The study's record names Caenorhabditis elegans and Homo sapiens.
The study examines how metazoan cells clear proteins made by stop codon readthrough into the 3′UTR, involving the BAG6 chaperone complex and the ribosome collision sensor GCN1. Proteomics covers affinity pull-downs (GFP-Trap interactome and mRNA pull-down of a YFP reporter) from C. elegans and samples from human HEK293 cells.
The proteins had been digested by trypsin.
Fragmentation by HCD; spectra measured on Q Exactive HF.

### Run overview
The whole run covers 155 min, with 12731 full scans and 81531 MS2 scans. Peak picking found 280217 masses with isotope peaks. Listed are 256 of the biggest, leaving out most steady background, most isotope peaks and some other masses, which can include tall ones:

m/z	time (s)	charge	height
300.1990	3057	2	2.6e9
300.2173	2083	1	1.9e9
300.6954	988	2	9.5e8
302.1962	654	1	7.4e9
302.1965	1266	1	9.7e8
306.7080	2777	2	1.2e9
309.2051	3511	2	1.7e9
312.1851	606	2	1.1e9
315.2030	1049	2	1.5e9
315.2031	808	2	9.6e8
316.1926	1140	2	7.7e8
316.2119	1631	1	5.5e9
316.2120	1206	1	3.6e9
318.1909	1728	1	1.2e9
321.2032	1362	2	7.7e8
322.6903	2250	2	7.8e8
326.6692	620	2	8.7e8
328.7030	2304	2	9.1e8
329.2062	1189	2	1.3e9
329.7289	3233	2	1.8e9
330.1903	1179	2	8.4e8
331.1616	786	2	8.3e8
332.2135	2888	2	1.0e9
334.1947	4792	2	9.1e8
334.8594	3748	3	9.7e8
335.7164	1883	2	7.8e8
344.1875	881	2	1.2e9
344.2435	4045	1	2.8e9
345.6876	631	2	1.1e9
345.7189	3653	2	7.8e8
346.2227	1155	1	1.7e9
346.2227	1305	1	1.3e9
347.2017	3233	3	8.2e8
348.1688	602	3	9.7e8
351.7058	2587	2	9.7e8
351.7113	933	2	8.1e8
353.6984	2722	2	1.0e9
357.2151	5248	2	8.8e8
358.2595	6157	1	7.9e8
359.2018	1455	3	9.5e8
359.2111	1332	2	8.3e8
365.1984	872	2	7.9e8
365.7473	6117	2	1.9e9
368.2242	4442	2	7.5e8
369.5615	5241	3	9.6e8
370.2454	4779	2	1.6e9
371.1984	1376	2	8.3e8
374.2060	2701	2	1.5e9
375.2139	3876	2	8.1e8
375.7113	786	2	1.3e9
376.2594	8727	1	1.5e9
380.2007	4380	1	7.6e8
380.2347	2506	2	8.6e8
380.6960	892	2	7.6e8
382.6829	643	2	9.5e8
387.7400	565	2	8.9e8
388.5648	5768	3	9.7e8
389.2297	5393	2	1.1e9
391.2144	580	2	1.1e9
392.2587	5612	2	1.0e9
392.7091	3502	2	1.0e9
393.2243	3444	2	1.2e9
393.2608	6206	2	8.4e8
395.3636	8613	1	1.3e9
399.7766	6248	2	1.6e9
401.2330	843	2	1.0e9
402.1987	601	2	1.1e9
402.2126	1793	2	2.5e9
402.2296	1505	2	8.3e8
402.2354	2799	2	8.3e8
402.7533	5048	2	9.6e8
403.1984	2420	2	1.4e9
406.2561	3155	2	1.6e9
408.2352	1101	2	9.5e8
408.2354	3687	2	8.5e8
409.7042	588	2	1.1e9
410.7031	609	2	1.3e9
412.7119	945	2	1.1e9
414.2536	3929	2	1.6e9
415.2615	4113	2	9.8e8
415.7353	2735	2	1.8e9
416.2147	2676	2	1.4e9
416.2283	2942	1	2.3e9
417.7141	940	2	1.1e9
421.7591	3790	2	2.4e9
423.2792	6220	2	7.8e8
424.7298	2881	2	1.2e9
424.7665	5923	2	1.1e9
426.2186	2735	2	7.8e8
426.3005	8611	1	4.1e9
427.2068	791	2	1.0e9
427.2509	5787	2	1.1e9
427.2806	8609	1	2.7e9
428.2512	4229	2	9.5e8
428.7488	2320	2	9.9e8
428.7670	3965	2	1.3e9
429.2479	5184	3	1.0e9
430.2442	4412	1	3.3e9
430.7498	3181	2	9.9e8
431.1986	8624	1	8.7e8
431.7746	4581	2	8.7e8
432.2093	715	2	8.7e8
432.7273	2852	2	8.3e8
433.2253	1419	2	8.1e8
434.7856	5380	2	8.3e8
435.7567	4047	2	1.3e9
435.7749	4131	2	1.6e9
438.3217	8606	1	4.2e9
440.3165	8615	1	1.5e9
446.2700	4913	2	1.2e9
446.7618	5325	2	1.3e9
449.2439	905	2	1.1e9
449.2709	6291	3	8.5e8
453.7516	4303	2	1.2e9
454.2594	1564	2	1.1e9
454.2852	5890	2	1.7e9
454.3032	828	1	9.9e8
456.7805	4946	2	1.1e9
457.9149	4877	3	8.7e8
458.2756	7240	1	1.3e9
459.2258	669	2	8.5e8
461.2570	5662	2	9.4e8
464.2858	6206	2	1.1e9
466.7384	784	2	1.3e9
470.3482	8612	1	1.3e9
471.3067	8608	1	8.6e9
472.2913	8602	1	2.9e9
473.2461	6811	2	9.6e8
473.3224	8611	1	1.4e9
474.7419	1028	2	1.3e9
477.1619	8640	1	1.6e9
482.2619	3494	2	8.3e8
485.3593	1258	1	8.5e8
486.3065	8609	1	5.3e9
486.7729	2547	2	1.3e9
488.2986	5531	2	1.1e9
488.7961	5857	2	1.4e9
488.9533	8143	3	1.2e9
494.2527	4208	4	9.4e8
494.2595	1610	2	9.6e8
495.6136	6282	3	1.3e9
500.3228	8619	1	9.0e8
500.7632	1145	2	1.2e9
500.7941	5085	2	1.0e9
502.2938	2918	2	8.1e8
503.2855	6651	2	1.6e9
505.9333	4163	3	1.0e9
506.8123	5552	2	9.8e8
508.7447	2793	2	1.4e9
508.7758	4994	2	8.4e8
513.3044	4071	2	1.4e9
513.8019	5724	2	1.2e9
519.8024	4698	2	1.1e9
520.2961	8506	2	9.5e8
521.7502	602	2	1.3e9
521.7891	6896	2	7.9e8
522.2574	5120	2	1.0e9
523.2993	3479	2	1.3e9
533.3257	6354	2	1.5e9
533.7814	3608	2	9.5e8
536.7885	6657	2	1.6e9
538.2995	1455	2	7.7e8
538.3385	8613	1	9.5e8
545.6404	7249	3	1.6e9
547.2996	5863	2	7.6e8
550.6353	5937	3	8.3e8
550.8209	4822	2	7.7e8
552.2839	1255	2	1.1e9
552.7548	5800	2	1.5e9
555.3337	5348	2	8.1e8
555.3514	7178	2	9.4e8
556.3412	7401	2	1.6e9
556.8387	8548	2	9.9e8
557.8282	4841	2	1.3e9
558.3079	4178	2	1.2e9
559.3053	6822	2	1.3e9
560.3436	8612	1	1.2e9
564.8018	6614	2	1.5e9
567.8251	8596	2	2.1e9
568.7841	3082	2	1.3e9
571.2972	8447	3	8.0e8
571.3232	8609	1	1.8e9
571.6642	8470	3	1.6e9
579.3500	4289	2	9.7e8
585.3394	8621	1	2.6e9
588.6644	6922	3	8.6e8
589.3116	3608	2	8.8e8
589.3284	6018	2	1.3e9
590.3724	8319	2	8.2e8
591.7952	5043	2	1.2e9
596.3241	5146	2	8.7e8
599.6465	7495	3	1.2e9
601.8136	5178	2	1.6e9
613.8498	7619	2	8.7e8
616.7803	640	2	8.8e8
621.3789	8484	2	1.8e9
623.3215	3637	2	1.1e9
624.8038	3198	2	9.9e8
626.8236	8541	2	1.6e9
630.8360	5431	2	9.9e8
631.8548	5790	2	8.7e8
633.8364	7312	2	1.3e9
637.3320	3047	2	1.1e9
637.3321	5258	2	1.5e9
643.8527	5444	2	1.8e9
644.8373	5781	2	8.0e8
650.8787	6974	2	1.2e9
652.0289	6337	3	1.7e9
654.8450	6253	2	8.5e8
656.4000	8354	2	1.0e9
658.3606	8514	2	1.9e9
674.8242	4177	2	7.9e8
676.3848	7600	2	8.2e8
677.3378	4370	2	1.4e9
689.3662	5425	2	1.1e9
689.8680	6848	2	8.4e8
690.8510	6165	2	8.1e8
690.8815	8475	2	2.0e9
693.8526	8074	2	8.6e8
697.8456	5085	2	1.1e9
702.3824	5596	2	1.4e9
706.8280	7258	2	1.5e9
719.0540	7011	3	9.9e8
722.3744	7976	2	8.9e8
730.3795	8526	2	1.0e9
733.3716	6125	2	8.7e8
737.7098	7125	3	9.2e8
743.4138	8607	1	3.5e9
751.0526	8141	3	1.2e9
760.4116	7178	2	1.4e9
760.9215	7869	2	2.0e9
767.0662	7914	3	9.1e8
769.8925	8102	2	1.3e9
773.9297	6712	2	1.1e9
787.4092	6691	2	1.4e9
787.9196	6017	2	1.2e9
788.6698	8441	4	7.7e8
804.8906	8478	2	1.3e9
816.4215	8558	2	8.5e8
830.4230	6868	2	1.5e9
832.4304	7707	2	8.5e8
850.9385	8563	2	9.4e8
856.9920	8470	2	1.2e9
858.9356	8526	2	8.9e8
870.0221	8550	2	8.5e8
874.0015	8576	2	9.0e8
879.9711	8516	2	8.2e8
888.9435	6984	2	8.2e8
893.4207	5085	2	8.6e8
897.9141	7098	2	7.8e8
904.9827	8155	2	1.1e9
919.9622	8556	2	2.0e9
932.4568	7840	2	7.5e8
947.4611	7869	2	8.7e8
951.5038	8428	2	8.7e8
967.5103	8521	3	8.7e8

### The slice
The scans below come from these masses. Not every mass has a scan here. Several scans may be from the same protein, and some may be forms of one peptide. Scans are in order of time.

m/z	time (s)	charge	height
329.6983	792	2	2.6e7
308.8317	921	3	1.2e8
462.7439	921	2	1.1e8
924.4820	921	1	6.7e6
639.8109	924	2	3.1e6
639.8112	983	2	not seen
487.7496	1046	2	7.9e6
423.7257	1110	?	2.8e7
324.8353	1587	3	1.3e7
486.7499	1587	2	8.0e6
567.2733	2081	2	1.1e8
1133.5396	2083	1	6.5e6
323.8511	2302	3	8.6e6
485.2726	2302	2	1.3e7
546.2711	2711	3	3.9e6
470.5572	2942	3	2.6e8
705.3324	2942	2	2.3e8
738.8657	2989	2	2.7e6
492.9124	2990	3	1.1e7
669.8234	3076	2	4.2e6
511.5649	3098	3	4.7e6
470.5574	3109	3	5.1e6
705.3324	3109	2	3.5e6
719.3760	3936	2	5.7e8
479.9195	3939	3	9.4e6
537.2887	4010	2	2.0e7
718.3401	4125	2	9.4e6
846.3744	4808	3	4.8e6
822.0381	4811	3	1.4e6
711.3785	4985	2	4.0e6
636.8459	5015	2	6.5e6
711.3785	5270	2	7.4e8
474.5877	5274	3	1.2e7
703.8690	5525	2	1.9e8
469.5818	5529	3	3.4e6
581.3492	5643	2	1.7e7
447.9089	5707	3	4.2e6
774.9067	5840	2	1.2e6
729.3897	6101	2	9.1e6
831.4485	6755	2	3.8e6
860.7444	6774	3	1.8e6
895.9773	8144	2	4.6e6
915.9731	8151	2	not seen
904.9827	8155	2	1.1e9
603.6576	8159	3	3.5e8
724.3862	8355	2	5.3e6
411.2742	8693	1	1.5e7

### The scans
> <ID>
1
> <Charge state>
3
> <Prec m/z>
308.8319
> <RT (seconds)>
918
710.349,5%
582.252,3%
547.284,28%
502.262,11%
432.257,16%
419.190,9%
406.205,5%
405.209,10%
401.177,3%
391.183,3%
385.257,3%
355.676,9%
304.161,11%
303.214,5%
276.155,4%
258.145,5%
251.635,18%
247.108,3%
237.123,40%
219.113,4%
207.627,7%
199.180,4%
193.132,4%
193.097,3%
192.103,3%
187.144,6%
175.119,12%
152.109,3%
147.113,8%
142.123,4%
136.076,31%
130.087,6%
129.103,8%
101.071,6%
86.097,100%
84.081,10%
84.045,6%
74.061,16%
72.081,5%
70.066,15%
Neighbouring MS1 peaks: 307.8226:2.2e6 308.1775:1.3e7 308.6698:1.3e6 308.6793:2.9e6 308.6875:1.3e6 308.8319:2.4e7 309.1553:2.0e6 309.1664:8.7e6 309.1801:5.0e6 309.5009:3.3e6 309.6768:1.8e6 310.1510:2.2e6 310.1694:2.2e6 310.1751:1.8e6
Fragment ions: 147.113: y1 +K, 74.061: y1^2, 303.214: y2 +R, 152.109: y2^2, 432.257: y3 +E, 547.284: y4 +D, 710.349: y5 +Y, 355.676: y5^2, 406.205: y6^2 +T, 129.103: y1-18, 130.087: y1-17, 207.627: y3-18^2, 187.144: a2, 401.177: int DER, 84.045: imm. E-18, 84.081: imm. K-17, 86.097: imm. L/I, 136.076: imm. Y
Top hit: LTYDERK, 99%

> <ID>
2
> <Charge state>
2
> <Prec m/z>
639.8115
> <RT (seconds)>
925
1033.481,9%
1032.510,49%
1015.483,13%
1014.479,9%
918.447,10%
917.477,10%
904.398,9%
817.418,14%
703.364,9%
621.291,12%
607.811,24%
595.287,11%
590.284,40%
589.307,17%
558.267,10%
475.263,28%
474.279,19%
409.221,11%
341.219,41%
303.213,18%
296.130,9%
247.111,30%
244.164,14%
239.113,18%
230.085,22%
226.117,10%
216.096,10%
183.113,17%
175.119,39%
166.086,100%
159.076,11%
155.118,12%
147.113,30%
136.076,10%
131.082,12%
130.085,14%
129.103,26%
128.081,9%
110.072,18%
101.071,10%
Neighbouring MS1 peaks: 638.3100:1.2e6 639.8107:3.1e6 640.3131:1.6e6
Fragment ions: 147.113: y1 +K, 303.213: y2 +R, 475.263: y4 +GN(deam), 590.284: y5 +D, 703.364: y6 +I, 817.418: y7 +N, 1032.510: y9 +NT, 247.111: b2 +VM(ox), 129.103: y1-18, 130.085: y1-17, 1015.483: y9-17, 183.113: b2-64, 607.811: precursor-64^2
Top hit: VM(ox)NTNIDGN(deam)RK, 80% or VM(ox)NTN(deam)IDGNRK, 5% or VM(ox)NTNIDGNR(cit)K, 5%

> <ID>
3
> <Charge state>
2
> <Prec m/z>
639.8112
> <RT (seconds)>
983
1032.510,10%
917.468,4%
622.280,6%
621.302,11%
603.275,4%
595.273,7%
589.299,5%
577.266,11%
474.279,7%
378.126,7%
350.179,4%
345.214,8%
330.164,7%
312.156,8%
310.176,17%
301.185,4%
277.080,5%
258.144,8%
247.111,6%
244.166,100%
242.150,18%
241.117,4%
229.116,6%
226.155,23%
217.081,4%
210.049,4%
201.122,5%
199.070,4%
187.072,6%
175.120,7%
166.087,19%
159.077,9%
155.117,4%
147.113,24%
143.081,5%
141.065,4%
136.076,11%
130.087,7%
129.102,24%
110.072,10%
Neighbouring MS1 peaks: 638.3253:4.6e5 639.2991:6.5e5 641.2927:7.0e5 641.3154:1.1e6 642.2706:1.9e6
Fragment ions: 147.113: y1 +K, 474.279: y4 +GNR, 589.299: y5 +D, 917.468: y8 +TNI, 1032.510: y9 +N(deam), 247.111: b2 +VM(ox), 129.102: y1-18, 130.087: y1-17
Top hit: VM(ox)N(deam)TNIDGNRK, 75%

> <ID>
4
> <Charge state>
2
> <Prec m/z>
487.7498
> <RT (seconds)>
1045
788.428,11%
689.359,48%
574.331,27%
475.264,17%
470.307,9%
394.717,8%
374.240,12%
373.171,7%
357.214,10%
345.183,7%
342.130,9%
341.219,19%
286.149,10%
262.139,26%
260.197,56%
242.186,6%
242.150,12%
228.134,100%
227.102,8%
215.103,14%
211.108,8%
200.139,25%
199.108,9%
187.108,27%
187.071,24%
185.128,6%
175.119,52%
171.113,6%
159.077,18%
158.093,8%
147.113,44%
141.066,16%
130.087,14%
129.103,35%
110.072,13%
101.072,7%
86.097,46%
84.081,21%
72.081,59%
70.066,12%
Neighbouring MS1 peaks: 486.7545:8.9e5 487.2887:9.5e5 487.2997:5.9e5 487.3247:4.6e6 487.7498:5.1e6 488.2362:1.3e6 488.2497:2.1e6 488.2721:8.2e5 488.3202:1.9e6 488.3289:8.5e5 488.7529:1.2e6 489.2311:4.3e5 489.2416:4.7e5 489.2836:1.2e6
Fragment ions: 175.119: y1 +R, 475.264: y3 +NK(cm), 574.331: y4 +V, 689.359: y5 +D, 345.183: y5^2, 788.428: y6 +V, 394.717: y6^2, 187.071: b2 +AD, 158.093: y1-17, 159.077: a2, 72.081: imm. V
Top hit: ADVDVNK(cm)R, 75%

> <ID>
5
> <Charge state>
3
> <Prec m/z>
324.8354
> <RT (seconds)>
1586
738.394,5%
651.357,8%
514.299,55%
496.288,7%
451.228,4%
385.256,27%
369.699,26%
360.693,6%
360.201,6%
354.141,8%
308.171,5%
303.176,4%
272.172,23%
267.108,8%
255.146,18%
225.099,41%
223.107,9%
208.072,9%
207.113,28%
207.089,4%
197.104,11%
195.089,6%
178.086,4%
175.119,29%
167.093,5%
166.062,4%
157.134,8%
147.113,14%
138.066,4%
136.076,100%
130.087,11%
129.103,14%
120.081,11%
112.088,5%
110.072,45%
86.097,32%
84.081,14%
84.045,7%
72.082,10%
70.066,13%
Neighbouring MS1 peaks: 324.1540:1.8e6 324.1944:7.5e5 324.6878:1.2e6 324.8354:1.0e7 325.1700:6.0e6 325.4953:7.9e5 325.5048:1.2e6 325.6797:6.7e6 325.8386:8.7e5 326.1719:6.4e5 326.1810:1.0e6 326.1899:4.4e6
Fragment ions: 175.119: y1 +R, 272.172: y2 +P, 385.256: y3 +L, 514.299: y4 +E, 651.357: y5 +H, 738.394: y6 +S, 369.699: y6^2, 451.228: y7^2 +Y, 255.146: y2-17, 496.288: y4-18, 360.693: y6-18^2, 207.113: a2, 197.104: int SH-28, 207.089: int SH-18, 225.099: int SH, 267.108: int HE, 354.141: int SHE, 70.066: imm. P, 84.045: imm. E-18, 86.097: imm. L/I, 110.072: imm. H, 112.088: imm. R-17, 136.076: imm. Y
Top hit: AYSHELPR, 99%

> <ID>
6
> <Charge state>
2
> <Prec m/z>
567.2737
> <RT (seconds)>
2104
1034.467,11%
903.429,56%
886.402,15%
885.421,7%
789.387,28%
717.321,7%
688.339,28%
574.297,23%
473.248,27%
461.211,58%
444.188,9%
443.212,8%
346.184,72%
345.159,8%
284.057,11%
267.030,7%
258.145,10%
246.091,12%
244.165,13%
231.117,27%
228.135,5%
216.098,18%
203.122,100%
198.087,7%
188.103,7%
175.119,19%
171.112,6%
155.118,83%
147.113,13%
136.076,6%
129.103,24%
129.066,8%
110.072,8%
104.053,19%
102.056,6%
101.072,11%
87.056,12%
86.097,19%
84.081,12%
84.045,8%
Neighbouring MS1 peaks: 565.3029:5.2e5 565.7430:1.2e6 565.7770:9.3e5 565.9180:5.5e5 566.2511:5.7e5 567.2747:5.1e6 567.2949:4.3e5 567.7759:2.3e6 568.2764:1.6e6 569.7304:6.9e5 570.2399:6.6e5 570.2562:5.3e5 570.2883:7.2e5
Fragment ions: 175.119: y1 +R, 346.184: y3 +GN, 461.211: y4 +D, 574.297: y5 +I, 688.339: y6 +N, 789.387: y7 +T, 903.429: y8 +N, 1034.467: y9 +M, 231.117: b2 +VM, 345.159: b3 +N, 444.188: y4-17, 885.421: y8-18, 886.402: y8-17, 443.212: y8-18^2, 203.122: a2, 188.103: int NT-28, 198.087: int NT-18, 216.098: int NT, 228.135: int NI, 246.091: int MN, 86.097: imm. L/I, 87.056: imm. N, 104.053: imm. M
Top hit: VMNTNIDGNR, 99%

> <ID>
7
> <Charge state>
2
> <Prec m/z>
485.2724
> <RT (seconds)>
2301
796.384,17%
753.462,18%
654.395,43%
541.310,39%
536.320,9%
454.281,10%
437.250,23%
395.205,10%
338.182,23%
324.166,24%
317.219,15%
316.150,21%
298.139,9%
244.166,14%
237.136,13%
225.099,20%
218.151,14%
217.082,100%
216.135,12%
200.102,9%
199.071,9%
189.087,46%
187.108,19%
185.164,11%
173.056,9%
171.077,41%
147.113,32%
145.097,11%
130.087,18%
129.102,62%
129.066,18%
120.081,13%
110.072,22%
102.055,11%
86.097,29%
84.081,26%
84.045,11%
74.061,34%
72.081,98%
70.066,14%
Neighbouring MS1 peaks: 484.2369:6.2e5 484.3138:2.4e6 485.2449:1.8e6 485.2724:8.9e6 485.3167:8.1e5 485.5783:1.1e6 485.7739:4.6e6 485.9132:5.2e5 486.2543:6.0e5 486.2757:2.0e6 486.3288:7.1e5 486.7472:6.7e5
Fragment ions: 147.113: y1 +K, 218.151: y2 +A, 317.219: y3 +V, 454.281: y4 +H, 541.310: y5 +S, 654.395: y6 +L, 753.462: y7 +V, 217.082: b2 +TD, 316.150: b3 +V, 129.102: y1-18, 130.087: y1-17, 437.250: y4-17, 199.071: b2-18, 298.139: b3-18, 74.061: a1, 189.087: a2, 225.099: int SH, 237.136: int HV, 324.166: int SHV, 338.182: int LSH, 395.205: int SHVA, 72.081: imm. V, 84.081: imm. K-17, 86.097: imm. L/I, 110.072: imm. H
Top hit: TDVLSHVAK, 99%

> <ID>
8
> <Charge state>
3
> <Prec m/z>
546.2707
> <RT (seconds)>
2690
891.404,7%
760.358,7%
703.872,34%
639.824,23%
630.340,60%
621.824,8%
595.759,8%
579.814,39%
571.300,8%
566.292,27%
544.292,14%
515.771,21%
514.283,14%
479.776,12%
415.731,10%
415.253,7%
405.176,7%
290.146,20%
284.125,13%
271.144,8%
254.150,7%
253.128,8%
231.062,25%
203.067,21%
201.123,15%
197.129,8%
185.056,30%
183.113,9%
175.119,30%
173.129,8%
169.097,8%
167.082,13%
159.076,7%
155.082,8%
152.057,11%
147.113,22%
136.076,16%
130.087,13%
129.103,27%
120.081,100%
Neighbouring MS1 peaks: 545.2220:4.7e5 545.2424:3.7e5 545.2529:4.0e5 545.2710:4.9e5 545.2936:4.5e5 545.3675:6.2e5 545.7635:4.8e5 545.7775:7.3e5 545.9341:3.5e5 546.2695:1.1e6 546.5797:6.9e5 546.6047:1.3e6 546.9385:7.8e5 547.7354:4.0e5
Fragment ions: 147.113: y1 +K, 415.253: y6^2, 479.776: y7^2 +E, 544.292: y8^2 +E, 579.814: y9^2 +A, 630.340: y10^2 +T, 703.872: y11^2 +F, 231.062: b2 +DD, 129.103: y1-18, 130.087: y1-17, 571.300: y9-17^2, 621.824: y10-17^2, 203.067: a2, 120.081: imm. F
Top hit: DDFTAEEREQIRK, 99%

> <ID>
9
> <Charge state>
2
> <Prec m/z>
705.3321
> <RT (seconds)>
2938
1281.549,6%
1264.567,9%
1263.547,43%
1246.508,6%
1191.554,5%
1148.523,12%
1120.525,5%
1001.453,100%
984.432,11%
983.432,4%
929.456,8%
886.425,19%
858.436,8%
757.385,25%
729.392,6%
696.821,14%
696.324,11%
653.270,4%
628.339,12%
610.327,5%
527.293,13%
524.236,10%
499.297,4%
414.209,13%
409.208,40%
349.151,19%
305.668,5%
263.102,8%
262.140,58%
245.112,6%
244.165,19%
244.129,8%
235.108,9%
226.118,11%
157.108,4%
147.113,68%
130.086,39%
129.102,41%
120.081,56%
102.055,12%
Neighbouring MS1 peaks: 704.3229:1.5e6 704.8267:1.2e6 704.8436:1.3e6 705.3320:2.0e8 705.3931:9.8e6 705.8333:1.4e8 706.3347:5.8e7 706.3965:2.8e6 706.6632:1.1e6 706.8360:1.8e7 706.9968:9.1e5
Fragment ions: 147.113: y1 +K, 262.140: y2 +D, 409.208: y3 +F, 524.236: y4 +D, 414.209: b4, 527.293: b5 +L, 628.339: b6 +T, 757.385: b7 +E, 886.425: b8 +E, 1001.453: b9 +D, 1148.523: b10 +F, 1263.547: b11 +D, 129.102: y1-18, 130.086: y1-17, 244.129: y2-18, 245.112: y2-17, 610.327: b6-18, 305.668: b6-18^2, 984.432: b9-17, 499.297: a5, 729.392: a7, 858.436: a8, 1120.525: a10, 696.324: precursor-18^2, 696.821: precursor-17^2, 235.108: int DF-28, 263.102: int DF, 102.055: imm. E, 120.081: imm. F
Top hit: RAGELTEEDFDK, 99%

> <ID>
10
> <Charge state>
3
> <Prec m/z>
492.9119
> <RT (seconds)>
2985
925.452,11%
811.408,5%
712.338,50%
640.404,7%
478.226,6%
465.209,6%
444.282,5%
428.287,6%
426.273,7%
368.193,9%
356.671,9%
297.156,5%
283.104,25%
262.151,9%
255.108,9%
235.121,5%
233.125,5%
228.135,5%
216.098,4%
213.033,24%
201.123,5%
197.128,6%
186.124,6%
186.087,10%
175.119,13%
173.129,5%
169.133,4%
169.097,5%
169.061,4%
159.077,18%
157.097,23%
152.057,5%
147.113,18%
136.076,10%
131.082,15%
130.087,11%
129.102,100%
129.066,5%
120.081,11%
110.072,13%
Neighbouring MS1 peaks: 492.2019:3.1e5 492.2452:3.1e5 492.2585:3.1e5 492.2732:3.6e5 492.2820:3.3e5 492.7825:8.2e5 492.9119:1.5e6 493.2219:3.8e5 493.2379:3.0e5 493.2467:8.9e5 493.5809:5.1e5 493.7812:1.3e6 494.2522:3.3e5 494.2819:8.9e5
Fragment ions: 175.119: y1 +R, 262.151: y2 +S, 478.226: y4 +SE, 712.338: y6 +PH, 356.671: y6^2, 811.408: y7 +V, 925.452: y8 +N, 157.097: b2 +GV, 228.135: b3 +A, 129.102: a2, 169.061: int AD(-h2o), 169.133: int VP-28, 197.128: int VP, 235.121: int PH, 283.104: int AD(-h2o)GG, 110.072: imm. H
Top hit: GVAD(-h2o)GGINVPHSESR, 85%

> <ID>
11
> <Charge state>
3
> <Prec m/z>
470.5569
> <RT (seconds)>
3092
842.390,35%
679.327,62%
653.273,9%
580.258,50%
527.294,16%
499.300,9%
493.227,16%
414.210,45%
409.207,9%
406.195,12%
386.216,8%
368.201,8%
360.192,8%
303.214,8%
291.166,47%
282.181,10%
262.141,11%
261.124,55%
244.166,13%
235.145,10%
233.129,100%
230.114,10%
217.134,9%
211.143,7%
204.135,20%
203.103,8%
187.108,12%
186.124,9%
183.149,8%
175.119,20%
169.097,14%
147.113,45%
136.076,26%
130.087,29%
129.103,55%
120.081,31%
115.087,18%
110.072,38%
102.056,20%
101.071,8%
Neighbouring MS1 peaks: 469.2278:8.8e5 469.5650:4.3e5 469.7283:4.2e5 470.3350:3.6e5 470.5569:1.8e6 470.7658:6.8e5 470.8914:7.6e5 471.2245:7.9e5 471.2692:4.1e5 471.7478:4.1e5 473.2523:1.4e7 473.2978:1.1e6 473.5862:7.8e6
Same neutral mass as scan 9, in a different charge state, but 3 min later. The peaks in common include that scan's b4, b5, y1, y2 and y3.
Fragment ions: 147.113: y1 +K, 262.141: y2 +D, 409.207: y3 +F, 653.273: y5 +ED, 414.210: b4, 527.294: b5 +L, 129.103: y1-18, 130.087: y1-17, 386.216: a4, 499.300: a5, 102.056: imm. E, 120.081: imm. F
Top hit: RAGELTEEDFDK, 99%

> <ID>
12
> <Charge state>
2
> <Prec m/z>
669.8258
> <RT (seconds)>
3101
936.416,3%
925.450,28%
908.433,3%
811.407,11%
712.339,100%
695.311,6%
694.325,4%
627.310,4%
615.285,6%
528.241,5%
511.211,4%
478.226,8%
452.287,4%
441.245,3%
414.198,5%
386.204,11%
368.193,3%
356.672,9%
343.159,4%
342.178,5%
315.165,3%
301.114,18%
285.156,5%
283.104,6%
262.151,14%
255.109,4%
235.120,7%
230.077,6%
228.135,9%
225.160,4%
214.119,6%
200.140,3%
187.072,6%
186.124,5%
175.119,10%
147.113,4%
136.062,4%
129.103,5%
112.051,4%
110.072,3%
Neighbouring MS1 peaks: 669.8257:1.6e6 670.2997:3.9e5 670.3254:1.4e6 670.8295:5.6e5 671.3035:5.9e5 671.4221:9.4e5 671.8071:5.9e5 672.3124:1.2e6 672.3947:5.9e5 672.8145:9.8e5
Relative to scan 10, this peptide measures about 138.08 Da lighter. The peaks in common include scan 10's y1, y2, y4, y6, y6^2, y7 and y8.
Fragment ions: 175.119: y1 +R, 262.151: y2 +S, 478.226: y4 +SE, 615.285: y5 +H, 712.339: y6 +P, 356.672: y6^2, 811.407: y7 +V, 925.450: y8 +N, 187.072: b2 +AD, 301.114: b4 +GG, 414.198: b5 +I, 528.241: b6 +N, 627.310: b7 +V, 694.325: y6-18, 695.311: y6-17, 283.104: b4-18, 511.211: b6-17, 386.204: a5, 186.124: int NV-28, 200.140: int IN-28, 214.119: int NV, 228.135: int IN, 230.077: int DGG, 235.120: int PH, 285.156: int GIN, 342.178: int GGIN, 343.159: int DGGI, 110.072: imm. H
Top hit: ADGGINVPHSESR, 99%

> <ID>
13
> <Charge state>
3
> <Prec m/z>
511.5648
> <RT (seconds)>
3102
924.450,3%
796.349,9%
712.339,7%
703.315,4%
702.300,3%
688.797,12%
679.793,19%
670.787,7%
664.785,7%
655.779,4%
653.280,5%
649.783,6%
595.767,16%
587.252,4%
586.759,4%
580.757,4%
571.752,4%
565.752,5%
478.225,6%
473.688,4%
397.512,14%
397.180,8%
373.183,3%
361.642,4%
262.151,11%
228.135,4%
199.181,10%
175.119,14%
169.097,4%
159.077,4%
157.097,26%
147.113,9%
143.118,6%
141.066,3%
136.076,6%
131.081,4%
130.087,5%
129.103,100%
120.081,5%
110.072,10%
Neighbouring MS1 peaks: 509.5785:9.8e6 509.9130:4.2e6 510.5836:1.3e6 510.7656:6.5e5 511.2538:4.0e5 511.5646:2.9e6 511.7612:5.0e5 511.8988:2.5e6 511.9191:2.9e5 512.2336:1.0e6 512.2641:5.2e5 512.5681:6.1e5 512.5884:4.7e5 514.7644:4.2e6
Compared with scan 10, the neutral mass is about 55.96 Da heavier. Recurring here: that scan's b2, b3, y1, y2, y4 and y6.
Fragment ions: 175.119: y1 +R, 262.151: y2 +S, 478.225: y4 +SE, 712.339: y6 +PH, 653.280: y12^2, 688.797: y13^2 +A, 157.097: b2 +GV, 228.135: b3 +A, 571.752: b12^2, 679.793: b14^2 +ES, 373.183: y3-18, 670.787: b14-18^2, 129.103: a2, 110.072: imm. H
Top hit: GVADGGINVPHSESR with a calcium ion in place of two protons (+37.947 Da); the site is not settled, 90%

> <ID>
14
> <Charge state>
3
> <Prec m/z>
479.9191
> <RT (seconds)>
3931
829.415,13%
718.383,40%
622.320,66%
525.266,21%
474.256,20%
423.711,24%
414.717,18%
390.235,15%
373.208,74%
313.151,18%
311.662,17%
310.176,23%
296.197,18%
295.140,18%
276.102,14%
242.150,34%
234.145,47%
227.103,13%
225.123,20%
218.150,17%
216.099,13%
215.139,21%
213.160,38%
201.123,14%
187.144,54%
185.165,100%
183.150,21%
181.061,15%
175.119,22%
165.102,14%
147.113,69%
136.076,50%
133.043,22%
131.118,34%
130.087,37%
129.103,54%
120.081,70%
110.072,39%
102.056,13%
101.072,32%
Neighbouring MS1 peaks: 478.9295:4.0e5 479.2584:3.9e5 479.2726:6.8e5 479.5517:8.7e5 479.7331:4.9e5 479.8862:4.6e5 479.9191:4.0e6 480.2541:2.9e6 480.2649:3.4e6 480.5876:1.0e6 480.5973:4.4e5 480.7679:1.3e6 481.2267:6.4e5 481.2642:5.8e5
Fragment ions: 147.113: y1 +K, 310.176: y2 +Y, 525.266: y4 +SQ, 622.320: y5 +P, 311.662: y5^2, 213.160: b2 +IV, 129.103: y1-18, 130.087: y1-17, 423.711: y7-18^2, 296.197: b3-18, 185.165: a2, 295.140: int PSQ-18, 313.151: int PSQ, 101.072: imm. Q, 136.076: imm. Y
Top hit: IVTIM(ox)QNPSQYK, 90%

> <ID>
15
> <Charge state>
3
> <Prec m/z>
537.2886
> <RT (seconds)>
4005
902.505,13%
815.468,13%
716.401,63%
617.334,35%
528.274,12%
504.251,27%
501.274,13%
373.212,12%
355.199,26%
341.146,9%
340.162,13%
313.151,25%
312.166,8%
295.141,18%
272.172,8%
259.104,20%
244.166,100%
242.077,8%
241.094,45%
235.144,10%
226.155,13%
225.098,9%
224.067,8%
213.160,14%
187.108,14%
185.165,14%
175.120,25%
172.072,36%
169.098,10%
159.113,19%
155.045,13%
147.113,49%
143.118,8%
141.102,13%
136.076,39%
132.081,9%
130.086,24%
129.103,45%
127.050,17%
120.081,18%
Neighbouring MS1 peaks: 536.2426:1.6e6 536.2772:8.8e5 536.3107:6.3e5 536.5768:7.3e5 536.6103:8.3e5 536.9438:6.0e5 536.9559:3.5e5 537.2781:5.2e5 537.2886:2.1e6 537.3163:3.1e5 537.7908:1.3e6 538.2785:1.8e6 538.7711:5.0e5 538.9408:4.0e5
Fragment ions: 147.113: y1 +K, 187.108: b2 +VS, 129.103: y1-18, 130.086: y1-17, 169.098: b2-18, 159.113: a2, 136.076: imm. Y
Top hit: VSHLQAHLNLAYDK at M+1, 35%

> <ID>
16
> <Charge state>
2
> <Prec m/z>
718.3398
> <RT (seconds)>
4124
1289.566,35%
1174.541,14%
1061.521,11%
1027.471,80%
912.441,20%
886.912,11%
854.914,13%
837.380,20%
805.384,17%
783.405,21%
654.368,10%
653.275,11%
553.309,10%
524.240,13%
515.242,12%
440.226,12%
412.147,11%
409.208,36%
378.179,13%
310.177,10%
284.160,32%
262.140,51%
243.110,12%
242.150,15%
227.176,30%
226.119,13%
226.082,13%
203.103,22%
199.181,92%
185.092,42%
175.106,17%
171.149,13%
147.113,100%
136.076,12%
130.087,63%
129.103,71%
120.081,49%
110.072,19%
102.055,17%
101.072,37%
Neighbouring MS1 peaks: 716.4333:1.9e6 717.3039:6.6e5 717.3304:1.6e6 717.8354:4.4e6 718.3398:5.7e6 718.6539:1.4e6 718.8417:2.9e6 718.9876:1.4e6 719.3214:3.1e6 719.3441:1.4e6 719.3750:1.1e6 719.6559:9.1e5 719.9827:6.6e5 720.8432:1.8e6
Against scan 9, this peptide measures about 26.02 Da heavier. Recurring here: that scan's y1, y2, y3 and y4. Shifted by that mass: that scan's b4 to 440.226, b5 to 553.309, b7 to 783.405, b8 to 912.441, b9 to 1027.471.
Fragment ions: 147.113: y1 +K, 262.140: y2 +D, 409.208: y3 +F, 524.240: y4 +D, 653.275: y5 +E, 440.226: b4, 553.309: b5 +L, 783.405: b7 +TE, 912.441: b8 +E, 1027.471: b9 +D, 1174.541: b10 +F, 1289.566: b11 +D, 129.103: y1-18, 130.087: y1-17, 102.055: imm. E, 120.081: imm. F
Top hit: (+26)-RAGELTEEDFDK, 55%

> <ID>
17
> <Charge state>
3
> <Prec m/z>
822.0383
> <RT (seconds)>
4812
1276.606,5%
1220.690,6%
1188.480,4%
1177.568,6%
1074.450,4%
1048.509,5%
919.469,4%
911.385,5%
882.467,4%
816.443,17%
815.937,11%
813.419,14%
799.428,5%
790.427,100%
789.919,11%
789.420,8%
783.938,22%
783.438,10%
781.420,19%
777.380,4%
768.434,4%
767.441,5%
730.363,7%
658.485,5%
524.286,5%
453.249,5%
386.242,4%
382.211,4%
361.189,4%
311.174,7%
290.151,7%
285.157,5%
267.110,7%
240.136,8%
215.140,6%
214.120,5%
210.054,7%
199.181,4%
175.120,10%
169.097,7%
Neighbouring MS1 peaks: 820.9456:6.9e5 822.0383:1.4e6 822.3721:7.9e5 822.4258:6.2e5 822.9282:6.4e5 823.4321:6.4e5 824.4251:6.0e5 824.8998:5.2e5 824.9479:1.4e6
Fragment ions: 790.427: y7, 919.469: y8 +E, 1048.509: y9 +E, 1177.568: y10 +E, 1276.606: y11 +V, 777.380: y13^2 +YN, 267.110: b2 +HE, 911.385: b8, 1074.450: b9 +Y, 1188.480: b10 +N
Top hit: HEELTGEDYNVEEEGDRAPFK, 90%

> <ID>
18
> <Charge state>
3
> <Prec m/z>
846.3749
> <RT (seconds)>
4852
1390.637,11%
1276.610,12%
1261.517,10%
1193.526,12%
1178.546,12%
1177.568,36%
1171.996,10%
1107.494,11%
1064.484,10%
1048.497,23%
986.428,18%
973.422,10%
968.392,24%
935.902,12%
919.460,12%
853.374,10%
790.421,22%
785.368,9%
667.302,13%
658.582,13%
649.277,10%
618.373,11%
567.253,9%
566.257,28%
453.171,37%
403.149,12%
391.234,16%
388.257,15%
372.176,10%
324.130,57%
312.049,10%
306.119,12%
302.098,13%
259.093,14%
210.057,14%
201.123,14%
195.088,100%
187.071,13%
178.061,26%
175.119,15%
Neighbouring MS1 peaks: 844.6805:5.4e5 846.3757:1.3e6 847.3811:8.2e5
Fragment ions: no ion series assigned
Top hit: no reliable match

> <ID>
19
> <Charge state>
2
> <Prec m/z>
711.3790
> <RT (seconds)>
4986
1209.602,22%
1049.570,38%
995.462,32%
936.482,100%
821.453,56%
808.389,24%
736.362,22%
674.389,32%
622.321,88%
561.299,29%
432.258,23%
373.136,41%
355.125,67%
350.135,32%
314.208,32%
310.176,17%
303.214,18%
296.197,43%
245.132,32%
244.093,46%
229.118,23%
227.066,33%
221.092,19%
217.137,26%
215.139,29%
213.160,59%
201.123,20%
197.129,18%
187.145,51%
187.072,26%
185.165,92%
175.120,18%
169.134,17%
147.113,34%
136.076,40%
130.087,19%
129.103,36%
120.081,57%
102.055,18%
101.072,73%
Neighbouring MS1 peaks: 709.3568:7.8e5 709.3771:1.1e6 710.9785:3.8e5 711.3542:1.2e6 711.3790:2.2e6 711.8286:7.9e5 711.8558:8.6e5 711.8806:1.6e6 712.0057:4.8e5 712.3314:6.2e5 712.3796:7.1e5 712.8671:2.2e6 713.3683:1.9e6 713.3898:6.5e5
Against scan 14, the neutral mass is about 15.99 Da lighter. Shared peaks include scan 14's b2, y1, y2 and y5.
Fragment ions: 147.113: y1 +K, 310.176: y2 +Y, 622.321: y5 +PSQ, 736.362: y6 +N, 995.462: y8 +MQ, 1209.602: y10 +TI, 213.160: b2 +IV, 314.208: b3 +T, 129.103: y1-18, 130.087: y1-17, 296.197: b3-18, 185.165: a2, 101.072: imm. Q, 136.076: imm. Y
Top hit: IVTIMQNPSQYK, 99%
Likely interfering peptide: EDQIDFLEERK, 2+, precursor 711.35. Ions: 303.214: y2, 373.136: b3, 432.258: y3, 561.299: y4, 674.389: y5, 821.453: y6, 936.482: y7, 1049.570: y8

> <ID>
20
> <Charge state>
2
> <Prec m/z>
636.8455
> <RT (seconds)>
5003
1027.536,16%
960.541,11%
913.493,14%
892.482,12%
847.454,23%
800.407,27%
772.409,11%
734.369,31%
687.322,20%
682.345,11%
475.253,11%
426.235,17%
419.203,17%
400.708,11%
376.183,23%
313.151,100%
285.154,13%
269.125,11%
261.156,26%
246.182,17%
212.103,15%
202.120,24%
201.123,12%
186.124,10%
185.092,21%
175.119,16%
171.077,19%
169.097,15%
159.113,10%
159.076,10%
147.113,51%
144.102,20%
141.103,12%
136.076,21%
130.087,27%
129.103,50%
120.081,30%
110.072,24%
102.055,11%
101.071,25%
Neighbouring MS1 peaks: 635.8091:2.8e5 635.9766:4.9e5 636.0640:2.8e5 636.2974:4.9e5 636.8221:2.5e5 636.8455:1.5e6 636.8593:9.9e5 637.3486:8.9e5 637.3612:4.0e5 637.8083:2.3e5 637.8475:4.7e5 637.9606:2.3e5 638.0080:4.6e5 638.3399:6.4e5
Fragment ions: 147.113: y1 +K, 261.156: y2 +N, 376.183: y3 +D, 475.253: y4 +V, 734.369: y7 +STA, 847.454: y8 +L, 960.541: y9 +L, 185.092: b2 +(+26)-TG, 313.151: b3 +Q, 426.235: b4 +L, 129.103: y1-18, 130.087: y1-17, 285.154: a3, 201.123: int LS, 101.071: imm. Q
Top hit: (+26)-TGQLLSTAVDNK, 85%

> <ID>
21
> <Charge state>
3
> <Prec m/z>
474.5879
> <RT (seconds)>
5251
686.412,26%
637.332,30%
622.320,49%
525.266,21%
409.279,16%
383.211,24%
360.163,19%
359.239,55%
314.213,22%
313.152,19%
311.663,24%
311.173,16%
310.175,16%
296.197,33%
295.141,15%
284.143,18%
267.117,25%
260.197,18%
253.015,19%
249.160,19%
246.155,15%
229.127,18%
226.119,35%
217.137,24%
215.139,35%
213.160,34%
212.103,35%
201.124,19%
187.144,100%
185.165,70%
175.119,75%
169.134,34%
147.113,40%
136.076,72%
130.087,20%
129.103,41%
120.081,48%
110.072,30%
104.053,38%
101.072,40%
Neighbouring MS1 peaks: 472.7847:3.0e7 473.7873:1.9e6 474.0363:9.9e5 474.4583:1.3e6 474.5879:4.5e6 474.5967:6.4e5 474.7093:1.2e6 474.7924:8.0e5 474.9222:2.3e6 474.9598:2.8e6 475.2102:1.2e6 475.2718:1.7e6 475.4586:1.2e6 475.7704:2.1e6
The same neutral mass as scan 19, at another charge, but 4 min later. The peaks in common include scan 19's b2, b3, y1, y2 and y5.
Fragment ions: 147.113: y1 +K, 310.175: y2 +Y, 525.266: y4 +SQ, 622.320: y5 +P, 311.663: y5^2, 213.160: b2 +IV, 314.213: b3 +T, 129.103: y1-18, 130.087: y1-17, 296.197: b3-18, 409.279: b4-18, 185.165: a2, 295.141: int PSQ-18, 313.152: int PSQ, 101.072: imm. Q, 104.053: imm. M, 136.076: imm. Y
Top hit: IVTIMQNPSQYK, 99%

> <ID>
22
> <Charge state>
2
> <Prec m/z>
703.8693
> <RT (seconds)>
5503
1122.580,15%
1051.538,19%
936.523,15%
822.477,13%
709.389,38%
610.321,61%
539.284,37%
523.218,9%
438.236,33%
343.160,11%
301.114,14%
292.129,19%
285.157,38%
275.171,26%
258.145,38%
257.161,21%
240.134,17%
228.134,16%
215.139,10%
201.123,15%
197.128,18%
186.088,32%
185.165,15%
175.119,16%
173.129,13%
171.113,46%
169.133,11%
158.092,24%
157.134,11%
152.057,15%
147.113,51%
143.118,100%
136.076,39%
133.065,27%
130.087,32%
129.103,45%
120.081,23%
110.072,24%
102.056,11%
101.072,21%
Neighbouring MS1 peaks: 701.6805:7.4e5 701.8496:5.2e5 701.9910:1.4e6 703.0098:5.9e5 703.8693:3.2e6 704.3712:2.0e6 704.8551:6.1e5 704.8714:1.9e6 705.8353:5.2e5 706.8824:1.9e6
Fragment ions: 147.113: y1 +K, 275.171: y2 +Q, 438.236: y3 +Y, 539.284: y4 +T, 610.321: y5 +A, 709.389: y6 +V, 822.477: y7 +L, 936.523: y8 +N, 1051.538: y9 +D, 1122.580: y10 +A, 171.113: b2 +GL, 285.157: b3 +N, 129.103: y1-18, 130.087: y1-17, 258.145: y2-17, 143.118: a2, 257.161: a3, 158.092: int NA-28, 186.088: int NA, 228.134: int LN, 292.129: int YQ, 301.114: int NAD, 343.160: int DNL, 101.072: imm. Q, 136.076: imm. Y
Top hit: GLNADNLVATYQK, 99%

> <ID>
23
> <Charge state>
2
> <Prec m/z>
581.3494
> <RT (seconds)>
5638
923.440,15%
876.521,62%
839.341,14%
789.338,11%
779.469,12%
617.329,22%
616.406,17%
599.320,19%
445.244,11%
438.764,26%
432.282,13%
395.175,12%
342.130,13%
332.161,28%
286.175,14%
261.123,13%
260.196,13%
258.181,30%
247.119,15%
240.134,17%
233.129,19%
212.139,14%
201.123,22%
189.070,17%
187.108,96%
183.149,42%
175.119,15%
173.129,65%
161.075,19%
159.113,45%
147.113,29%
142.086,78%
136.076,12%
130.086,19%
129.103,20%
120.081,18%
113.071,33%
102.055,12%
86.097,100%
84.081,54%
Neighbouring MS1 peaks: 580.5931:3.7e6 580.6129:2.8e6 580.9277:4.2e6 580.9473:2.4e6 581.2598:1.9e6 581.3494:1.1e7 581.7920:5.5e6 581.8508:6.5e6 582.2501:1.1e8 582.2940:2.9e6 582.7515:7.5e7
Fragment ions: 147.113: y1 +K, 260.196: y2 +I, 432.282: y4 +TA, 616.406: y6 +AL, 779.469: y7 +Y, 876.521: y8 +P, 438.764: y8^2, 286.175: b2 +K(cm)V, 617.329: b5 +PYA, 129.103: y1-18, 130.086: y1-17, 599.320: b5-18, 159.113: a1, 258.181: a2, 332.161: int PYA, 445.244: int PYAL, 84.081: imm. K-17, 86.097: imm. L/I, 136.076: imm. Y
Top hit: K(cm)VPYALTAIK, 75%

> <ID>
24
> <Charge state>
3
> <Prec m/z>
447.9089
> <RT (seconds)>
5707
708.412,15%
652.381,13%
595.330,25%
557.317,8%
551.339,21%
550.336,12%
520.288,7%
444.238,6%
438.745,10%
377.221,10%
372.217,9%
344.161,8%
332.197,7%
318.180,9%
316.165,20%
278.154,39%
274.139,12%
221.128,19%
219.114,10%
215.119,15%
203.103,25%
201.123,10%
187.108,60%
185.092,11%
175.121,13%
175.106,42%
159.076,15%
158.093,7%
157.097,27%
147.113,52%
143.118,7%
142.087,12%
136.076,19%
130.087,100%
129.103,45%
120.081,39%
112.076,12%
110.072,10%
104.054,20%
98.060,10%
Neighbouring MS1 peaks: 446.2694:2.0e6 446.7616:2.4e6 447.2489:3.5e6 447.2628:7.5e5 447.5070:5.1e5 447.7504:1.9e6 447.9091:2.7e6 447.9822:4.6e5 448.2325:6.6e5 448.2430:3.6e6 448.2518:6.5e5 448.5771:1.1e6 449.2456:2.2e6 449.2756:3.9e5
Fragment ions: 147.113: y1 +K, 278.154: y2 +M, 377.221: y3 +V, 595.330: y5 +FA, 708.412: y6 +I, 203.103: b2 +TT, 129.103: y1-18, 130.087: y1-17, 185.092: b2-18, 175.106: a2, 159.076: int TG, 219.114: int FA, 274.139: int SK(cm), 318.180: int FAV, 332.197: int IFA, 104.054: imm. M, 120.081: imm. F
Top hit: TTTGSK(cm)IFAVMK, 70%

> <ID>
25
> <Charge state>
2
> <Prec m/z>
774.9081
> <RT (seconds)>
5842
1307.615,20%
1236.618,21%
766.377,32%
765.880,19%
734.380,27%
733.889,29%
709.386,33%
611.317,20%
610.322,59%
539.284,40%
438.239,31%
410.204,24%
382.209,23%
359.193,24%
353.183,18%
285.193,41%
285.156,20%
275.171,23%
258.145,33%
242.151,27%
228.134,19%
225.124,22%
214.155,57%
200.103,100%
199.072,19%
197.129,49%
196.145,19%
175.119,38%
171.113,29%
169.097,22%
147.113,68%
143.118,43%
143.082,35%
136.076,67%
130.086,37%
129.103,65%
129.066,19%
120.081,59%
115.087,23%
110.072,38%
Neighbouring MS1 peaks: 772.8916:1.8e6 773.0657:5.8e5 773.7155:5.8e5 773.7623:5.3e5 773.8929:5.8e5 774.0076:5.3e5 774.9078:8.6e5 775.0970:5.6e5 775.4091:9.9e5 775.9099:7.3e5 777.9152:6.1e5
Compared with scan 22, the neutral mass is about 142.08 Da heavier. Shared peaks include that scan's y1, y2, y3, y4, y5 and y6.
Fragment ions: 147.113: y1 +K, 275.171: y2 +Q, 438.239: y3 +Y, 539.284: y4 +T, 610.322: y5 +A, 709.386: y6 +V, 1236.618: y11, 143.082: b2 +AA, 200.103: b3 +G, 129.103: y1-18, 130.086: y1-17, 258.145: y2-17, 410.204: b5-17, 115.087: a2, 129.066: int AG, 143.118: int GL-28, 171.113: int GL, 228.134: int LN, 242.151: int AGL, 285.156: int GLN, 136.076: imm. Y
Top hit: AAGLNADNLVATYQK, 99%

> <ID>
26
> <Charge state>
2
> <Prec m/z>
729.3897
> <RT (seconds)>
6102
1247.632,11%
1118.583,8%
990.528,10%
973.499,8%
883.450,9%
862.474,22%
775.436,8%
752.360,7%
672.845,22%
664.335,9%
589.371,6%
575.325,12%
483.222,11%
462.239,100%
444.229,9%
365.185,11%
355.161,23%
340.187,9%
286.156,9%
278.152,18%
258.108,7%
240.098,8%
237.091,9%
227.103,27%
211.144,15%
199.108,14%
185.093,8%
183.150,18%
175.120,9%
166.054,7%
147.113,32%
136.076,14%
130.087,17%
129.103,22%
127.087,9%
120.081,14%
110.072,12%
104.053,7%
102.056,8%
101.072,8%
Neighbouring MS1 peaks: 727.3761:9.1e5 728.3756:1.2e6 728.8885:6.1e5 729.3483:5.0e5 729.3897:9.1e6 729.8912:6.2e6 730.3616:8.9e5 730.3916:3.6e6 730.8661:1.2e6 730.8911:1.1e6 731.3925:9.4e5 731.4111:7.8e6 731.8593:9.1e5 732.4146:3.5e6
Fragment ions: 175.120: y1 +R, 589.371: y5, 575.325: y10-18^2, 136.076: imm. Y
Top hit: TSTSYTNIVTLTR at M+1, 60% or AEERRQLADLEK, 10%

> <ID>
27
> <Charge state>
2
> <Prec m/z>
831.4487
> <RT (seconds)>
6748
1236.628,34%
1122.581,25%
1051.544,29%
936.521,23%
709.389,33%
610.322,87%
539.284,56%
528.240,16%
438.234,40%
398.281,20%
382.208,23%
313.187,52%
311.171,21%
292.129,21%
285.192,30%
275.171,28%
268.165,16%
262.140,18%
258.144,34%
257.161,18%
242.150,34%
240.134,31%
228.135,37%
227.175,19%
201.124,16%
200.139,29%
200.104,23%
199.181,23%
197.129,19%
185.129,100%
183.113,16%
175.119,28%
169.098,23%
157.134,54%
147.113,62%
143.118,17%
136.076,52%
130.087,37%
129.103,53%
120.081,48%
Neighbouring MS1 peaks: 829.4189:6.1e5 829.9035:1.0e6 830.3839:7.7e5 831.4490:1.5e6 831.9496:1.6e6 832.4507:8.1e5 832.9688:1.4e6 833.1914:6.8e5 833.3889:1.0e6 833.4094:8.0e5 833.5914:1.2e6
Compared with scan 25, this peptide measures about 113.08 Da heavier. Shared peaks include that scan's y1, y2, y3, y4, y5, y6 and y11. Shifted by that mass: that scan's b3 to 313.187 (b4 here).
Fragment ions: 147.113: y1 +K, 275.171: y2 +Q, 438.234: y3 +Y, 539.284: y4 +T, 610.322: y5 +A, 709.389: y6 +V, 936.521: y8 +NL, 1051.544: y9 +D, 1122.581: y10 +A, 1236.628: y11 +N, 185.129: b2 +LA, 313.187: b4 +AG, 129.103: y1-18, 130.087: y1-17, 257.161: y2-18, 258.144: y2-17, 157.134: a2, 285.192: a4, 200.104: int AAG, 200.139: int LN-28, 228.135: int LN, 242.150: int AGL, 292.129: int YQ, 136.076: imm. Y
Top hit: LAAGLNADNLVATYQK, 99%

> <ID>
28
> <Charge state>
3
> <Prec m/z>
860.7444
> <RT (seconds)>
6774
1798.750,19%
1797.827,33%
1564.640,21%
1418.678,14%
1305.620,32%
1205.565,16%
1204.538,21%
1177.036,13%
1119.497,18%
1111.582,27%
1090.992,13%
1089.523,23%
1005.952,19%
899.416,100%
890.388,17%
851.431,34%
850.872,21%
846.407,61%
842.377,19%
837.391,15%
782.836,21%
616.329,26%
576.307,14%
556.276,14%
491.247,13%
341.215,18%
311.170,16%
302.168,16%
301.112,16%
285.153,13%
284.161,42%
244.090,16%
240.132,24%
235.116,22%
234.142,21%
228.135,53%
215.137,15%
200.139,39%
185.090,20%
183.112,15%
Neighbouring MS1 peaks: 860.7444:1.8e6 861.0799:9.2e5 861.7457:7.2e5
Fragment ions: 234.142: y2 +SK, 491.247: y4 +QE, 850.872: y14^2, 1797.827: y15 +P, 899.416: y15^2, 1005.952: y17^2 +NV, 1177.036: y21^2, 228.135: b3 +GVA, 842.377: y14-17^2, 200.139: a3, 244.090: int ADG, 285.153: int GIN, 301.112: int ADGG, 311.170: int NVP
Top hit: GVADGGINVPHSESRFFGFDQESK, 90%

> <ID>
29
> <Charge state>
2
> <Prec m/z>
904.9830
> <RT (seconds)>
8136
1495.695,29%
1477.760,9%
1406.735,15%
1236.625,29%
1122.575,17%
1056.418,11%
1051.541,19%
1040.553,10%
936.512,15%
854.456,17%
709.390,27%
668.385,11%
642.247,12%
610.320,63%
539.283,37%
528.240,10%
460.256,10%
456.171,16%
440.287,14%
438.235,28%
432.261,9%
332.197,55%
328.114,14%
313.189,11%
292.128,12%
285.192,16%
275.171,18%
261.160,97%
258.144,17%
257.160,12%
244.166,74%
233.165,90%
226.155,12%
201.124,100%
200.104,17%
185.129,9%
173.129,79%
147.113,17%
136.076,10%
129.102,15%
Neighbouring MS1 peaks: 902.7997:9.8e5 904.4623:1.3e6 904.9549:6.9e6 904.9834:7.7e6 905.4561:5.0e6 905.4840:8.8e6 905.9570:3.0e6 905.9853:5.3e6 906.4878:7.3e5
Against scan 27, this peptide measures about 147.07 Da heavier. Shared peaks include scan 27's y3, y4, y5, y6, y8, y9, y10 and y11. Shifted by that mass: scan 27's b2 to 332.197 (b3 here), b4 to 460.256 (b5 here).
Fragment ions: 147.113: y1 +K, 275.171: y2 +Q, 438.235: y3 +Y, 539.283: y4 +T, 610.320: y5 +A, 709.390: y6 +V, 936.512: y8 +NL, 1051.541: y9 +D, 1122.575: y10 +A, 1236.625: y11 +N, 1406.735: y13 +GL, 1477.760: y14 +A, 261.160: b2 +FL, 332.197: b3 +A, 460.256: b5 +AG, 129.102: y1-18, 257.160: y2-18, 258.144: y2-17, 233.165: a2, 432.261: a5, 185.129: int LA, 200.104: int AAG, 292.128: int YQ, 313.189: int LAAG, 136.076: imm. Y
Top hit: FLAAGLNADNLVATYQK, 99%

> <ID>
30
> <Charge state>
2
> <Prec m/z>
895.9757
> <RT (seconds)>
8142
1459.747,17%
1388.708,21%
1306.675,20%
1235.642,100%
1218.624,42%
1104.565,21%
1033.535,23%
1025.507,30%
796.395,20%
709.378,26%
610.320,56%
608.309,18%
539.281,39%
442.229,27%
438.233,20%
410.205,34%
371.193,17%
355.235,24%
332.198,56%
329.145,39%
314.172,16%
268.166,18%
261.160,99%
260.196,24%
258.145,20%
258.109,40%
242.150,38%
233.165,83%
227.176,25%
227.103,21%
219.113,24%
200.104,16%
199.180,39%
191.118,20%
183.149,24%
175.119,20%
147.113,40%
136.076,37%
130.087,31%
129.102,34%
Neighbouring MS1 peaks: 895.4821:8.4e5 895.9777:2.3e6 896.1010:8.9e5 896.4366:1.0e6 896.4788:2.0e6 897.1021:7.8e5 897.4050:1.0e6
Against scan 29, this peptide measures about 18.01 Da lighter. Recurring here: scan 29's b2, b3, y1, y3, y4, y5 and y6. Shifted by that mass: that scan's y9 to 1033.535, y10 to 1104.565, y11 to 1218.624, y13 to 1388.708, y14 to 1459.747.
Fragment ions: 147.113: y1 +K, 438.233: y3 +YQ, 539.281: y4 +T, 610.320: y5 +A, 709.378: y6 +V, 1033.535: y9 +D(-h2o)NL, 1104.565: y10 +A, 1218.624: y11 +N, 1388.708: y13 +GL, 1459.747: y14 +A, 261.160: b2 +FL, 332.198: b3 +A, 129.102: y1-18, 130.087: y1-17, 258.145: y2-17, 1235.642: b13-17, 233.165: a2, 200.104: int AAG, 242.150: int AGL, 136.076: imm. Y
Top hit: FLAAGLNAD(-h2o)NLVATYQK, 85%

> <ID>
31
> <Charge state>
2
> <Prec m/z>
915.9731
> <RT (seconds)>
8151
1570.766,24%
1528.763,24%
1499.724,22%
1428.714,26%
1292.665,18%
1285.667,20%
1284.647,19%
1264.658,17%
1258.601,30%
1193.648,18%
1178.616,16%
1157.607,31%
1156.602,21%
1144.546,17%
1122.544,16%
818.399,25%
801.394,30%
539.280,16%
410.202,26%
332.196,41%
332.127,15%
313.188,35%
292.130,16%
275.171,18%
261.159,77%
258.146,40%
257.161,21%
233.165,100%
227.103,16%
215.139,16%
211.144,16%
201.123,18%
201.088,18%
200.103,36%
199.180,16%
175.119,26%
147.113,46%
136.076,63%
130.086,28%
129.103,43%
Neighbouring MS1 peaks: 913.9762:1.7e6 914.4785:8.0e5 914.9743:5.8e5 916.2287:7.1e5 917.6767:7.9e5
Against scan 29, this peptide measures about 21.98 Da heavier. The peaks in common include scan 29's b2, b3, y1, y2 and y4. Shifted by that mass: scan 29's y10 to 1144.546, y11 to 1258.601, y13 to 1428.714, y14 to 1499.724.
Fragment ions: 147.113: y1 +K, 275.171: y2 +Q, 539.280: y4 +TY, 1144.546: y10, 1258.601: y11 +N, 1428.714: y13 +GL, 1499.724: y14 +A, 1570.766: y15 +A, 261.159: b2 +FL, 332.196: b3 +A, 1122.544: b11, 1292.665: b13 +VA, 129.103: y1-18, 130.086: y1-17, 257.161: y2-18, 258.146: y2-17, 233.165: a2, 1264.658: a13, 200.103: int AAG, 292.130: int YQ, 313.188: int LAAG, 136.076: imm. Y
Top hit: FLAAGLNADNLVATYQK + a sodium ion in place of a proton (+21.982 Da) (site open), 90%

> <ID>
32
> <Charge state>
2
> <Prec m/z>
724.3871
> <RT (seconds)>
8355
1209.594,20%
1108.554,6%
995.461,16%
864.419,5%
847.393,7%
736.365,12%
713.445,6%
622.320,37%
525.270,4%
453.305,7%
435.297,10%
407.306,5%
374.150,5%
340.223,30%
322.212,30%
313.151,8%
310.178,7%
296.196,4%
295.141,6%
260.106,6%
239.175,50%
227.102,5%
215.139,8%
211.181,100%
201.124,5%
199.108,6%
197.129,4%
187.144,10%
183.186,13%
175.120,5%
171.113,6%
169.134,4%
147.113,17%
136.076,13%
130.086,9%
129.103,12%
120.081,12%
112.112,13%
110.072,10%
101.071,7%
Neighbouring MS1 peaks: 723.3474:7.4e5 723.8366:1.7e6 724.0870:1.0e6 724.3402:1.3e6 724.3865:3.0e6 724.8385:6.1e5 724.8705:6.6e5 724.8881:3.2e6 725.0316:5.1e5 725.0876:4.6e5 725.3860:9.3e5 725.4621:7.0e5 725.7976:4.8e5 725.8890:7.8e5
Compared with scan 19, this peptide measures about 26.02 Da heavier. Recurring here: that scan's y1, y2, y5, y6, y8 and y10. Shifted by that mass: scan 19's b2 to 239.175, b3 to 340.223.
Fragment ions: 147.113: y1 +K, 310.178: y2 +Y, 525.270: y4 +SQ, 622.320: y5 +P, 736.365: y6 +N, 864.419: y7 +Q, 995.461: y8 +M, 1108.554: y9 +I, 1209.594: y10 +T, 239.175: b2 +(+26)-IV, 340.223: b3 +T, 453.305: b4 +I, 129.103: y1-18, 130.086: y1-17, 847.393: y7-17, 322.212: b3-18, 435.297: b4-18, 112.112: a1, 211.181: a2, 187.144: int TI-28, 197.129: int TI-18, 201.124: int VT, 215.139: int TI, 260.106: int MQ, 295.141: int PSQ-18, 313.151: int PSQ, 374.150: int MQN, 101.071: imm. Q, 136.076: imm. Y
Top hit: (+26)-IVTIMQNPSQYK, 80%

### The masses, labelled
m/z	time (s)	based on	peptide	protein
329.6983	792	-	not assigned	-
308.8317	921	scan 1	LTYDERK	rpl-5
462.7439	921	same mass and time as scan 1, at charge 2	LTYDERK	rpl-5
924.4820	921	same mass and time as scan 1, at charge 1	LTYDERK	rpl-5
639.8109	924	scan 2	VM(ox)NTNIDGN(deam)RK (site uncertain)	rps-18
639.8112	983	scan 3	VM(ox)N(deam)TNIDGNRK (uncertain)	rps-18, if the peptide is right
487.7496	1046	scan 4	ADVDVNK(cm)R (uncertain)	rps-18, if the peptide is right
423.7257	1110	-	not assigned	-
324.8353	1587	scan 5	AYSHELPR	rpl-5
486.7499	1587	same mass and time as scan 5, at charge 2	AYSHELPR	rpl-5
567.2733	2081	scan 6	VMNTNIDGNR	rps-18
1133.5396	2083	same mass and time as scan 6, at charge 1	VMNTNIDGNR	rps-18
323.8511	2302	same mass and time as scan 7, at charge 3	TDVLSHVAK	tmem-120
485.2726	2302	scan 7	TDVLSHVAK	tmem-120
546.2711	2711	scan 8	DDFTAEEREQIRK	skr-2
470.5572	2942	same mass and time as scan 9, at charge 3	RAGELTEEDFDK	rps-18
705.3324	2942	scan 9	RAGELTEEDFDK	rps-18
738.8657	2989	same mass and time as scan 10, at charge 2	GVAD(-h2o)GGINVPHSESR	rpl-5
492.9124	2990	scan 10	GVAD(-h2o)GGINVPHSESR	rpl-5
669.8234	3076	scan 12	ADGGINVPHSESR	rpl-5
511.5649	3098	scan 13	GVADGGINVPHSESR, carrying a calcium ion in place of two protons (+37.947 Da) at an undetermined site	rpl-5
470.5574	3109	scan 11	RAGELTEEDFDK	rps-18
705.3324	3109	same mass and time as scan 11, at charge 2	RAGELTEEDFDK	rps-18
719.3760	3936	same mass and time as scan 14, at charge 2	IVTIM(ox)QNPSQYK	rps-18
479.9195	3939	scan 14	IVTIM(ox)QNPSQYK	rps-18
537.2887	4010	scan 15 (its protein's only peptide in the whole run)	VSHLQAHLNLAYDK at M+1 (only a guess)	Lysosomal cobalamin transporter (Q9U1P9), if the peptide is right (rests on one peptide)
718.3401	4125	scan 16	(+26)-RAGELTEEDFDK (uncertain)	rps-18, if the peptide is right
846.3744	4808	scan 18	not assigned	-
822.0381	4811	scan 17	HEELTGEDYNVEEEGDRAPFK	rpl-5
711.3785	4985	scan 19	IVTIMQNPSQYK	rps-18
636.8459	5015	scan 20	(+26)-TGQLLSTAVDNK	rps-18
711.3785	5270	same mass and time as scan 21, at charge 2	IVTIMQNPSQYK	rps-18
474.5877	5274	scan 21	IVTIMQNPSQYK	rps-18
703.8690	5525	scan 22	GLNADNLVATYQK	rpl-5
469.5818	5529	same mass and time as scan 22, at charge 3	GLNADNLVATYQK	rpl-5
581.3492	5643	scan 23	K(cm)VPYALTAIK (uncertain)	rps-18, if the peptide is right
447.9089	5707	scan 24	TTTGSK(cm)IFAVMK (uncertain)	rpl-5, if the peptide is right
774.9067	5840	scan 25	AAGLNADNLVATYQK	rpl-5
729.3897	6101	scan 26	TSTSYTNIVTLTR at M+1 (uncertain)	tmem-120, if the peptide is right
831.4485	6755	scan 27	LAAGLNADNLVATYQK	rpl-5
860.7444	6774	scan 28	GVADGGINVPHSESRFFGFDQESK	rpl-5
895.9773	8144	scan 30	FLAAGLNAD(-h2o)NLVATYQK	rpl-5
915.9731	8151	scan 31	FLAAGLNADNLVATYQK, carrying a sodium ion in place of a proton (+21.982 Da) at an undetermined site	rpl-5
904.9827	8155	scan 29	FLAAGLNADNLVATYQK	rpl-5
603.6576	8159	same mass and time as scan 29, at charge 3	FLAAGLNADNLVATYQK	rpl-5
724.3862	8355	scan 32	(+26)-IVTIMQNPSQYK (uncertain)	rps-18, if the peptide is right
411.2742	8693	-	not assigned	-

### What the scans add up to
- Scans 1, 5, 10, 12, 13, 17, 22, 25, 27, 28, 29, 30 and 31: 10 peptides of Large ribosomal subunit protein uL18 (rpl-5, P49405). These scans cover residues 78-85, 122-142, 164-187, 225-241 and 269-275 of its 293 residues. Scan 24 may belong here too.
- Scans 2, 6, 9, 11, 14, 19, 20 and 21: 5 peptides of Small ribosomal subunit protein uS13 (rps-18, O18240). These scans cover residues 15-25, 55-78 and 95-106 of its 154 residues. Scans 3, 4, 16, 23 and 32 may belong here too.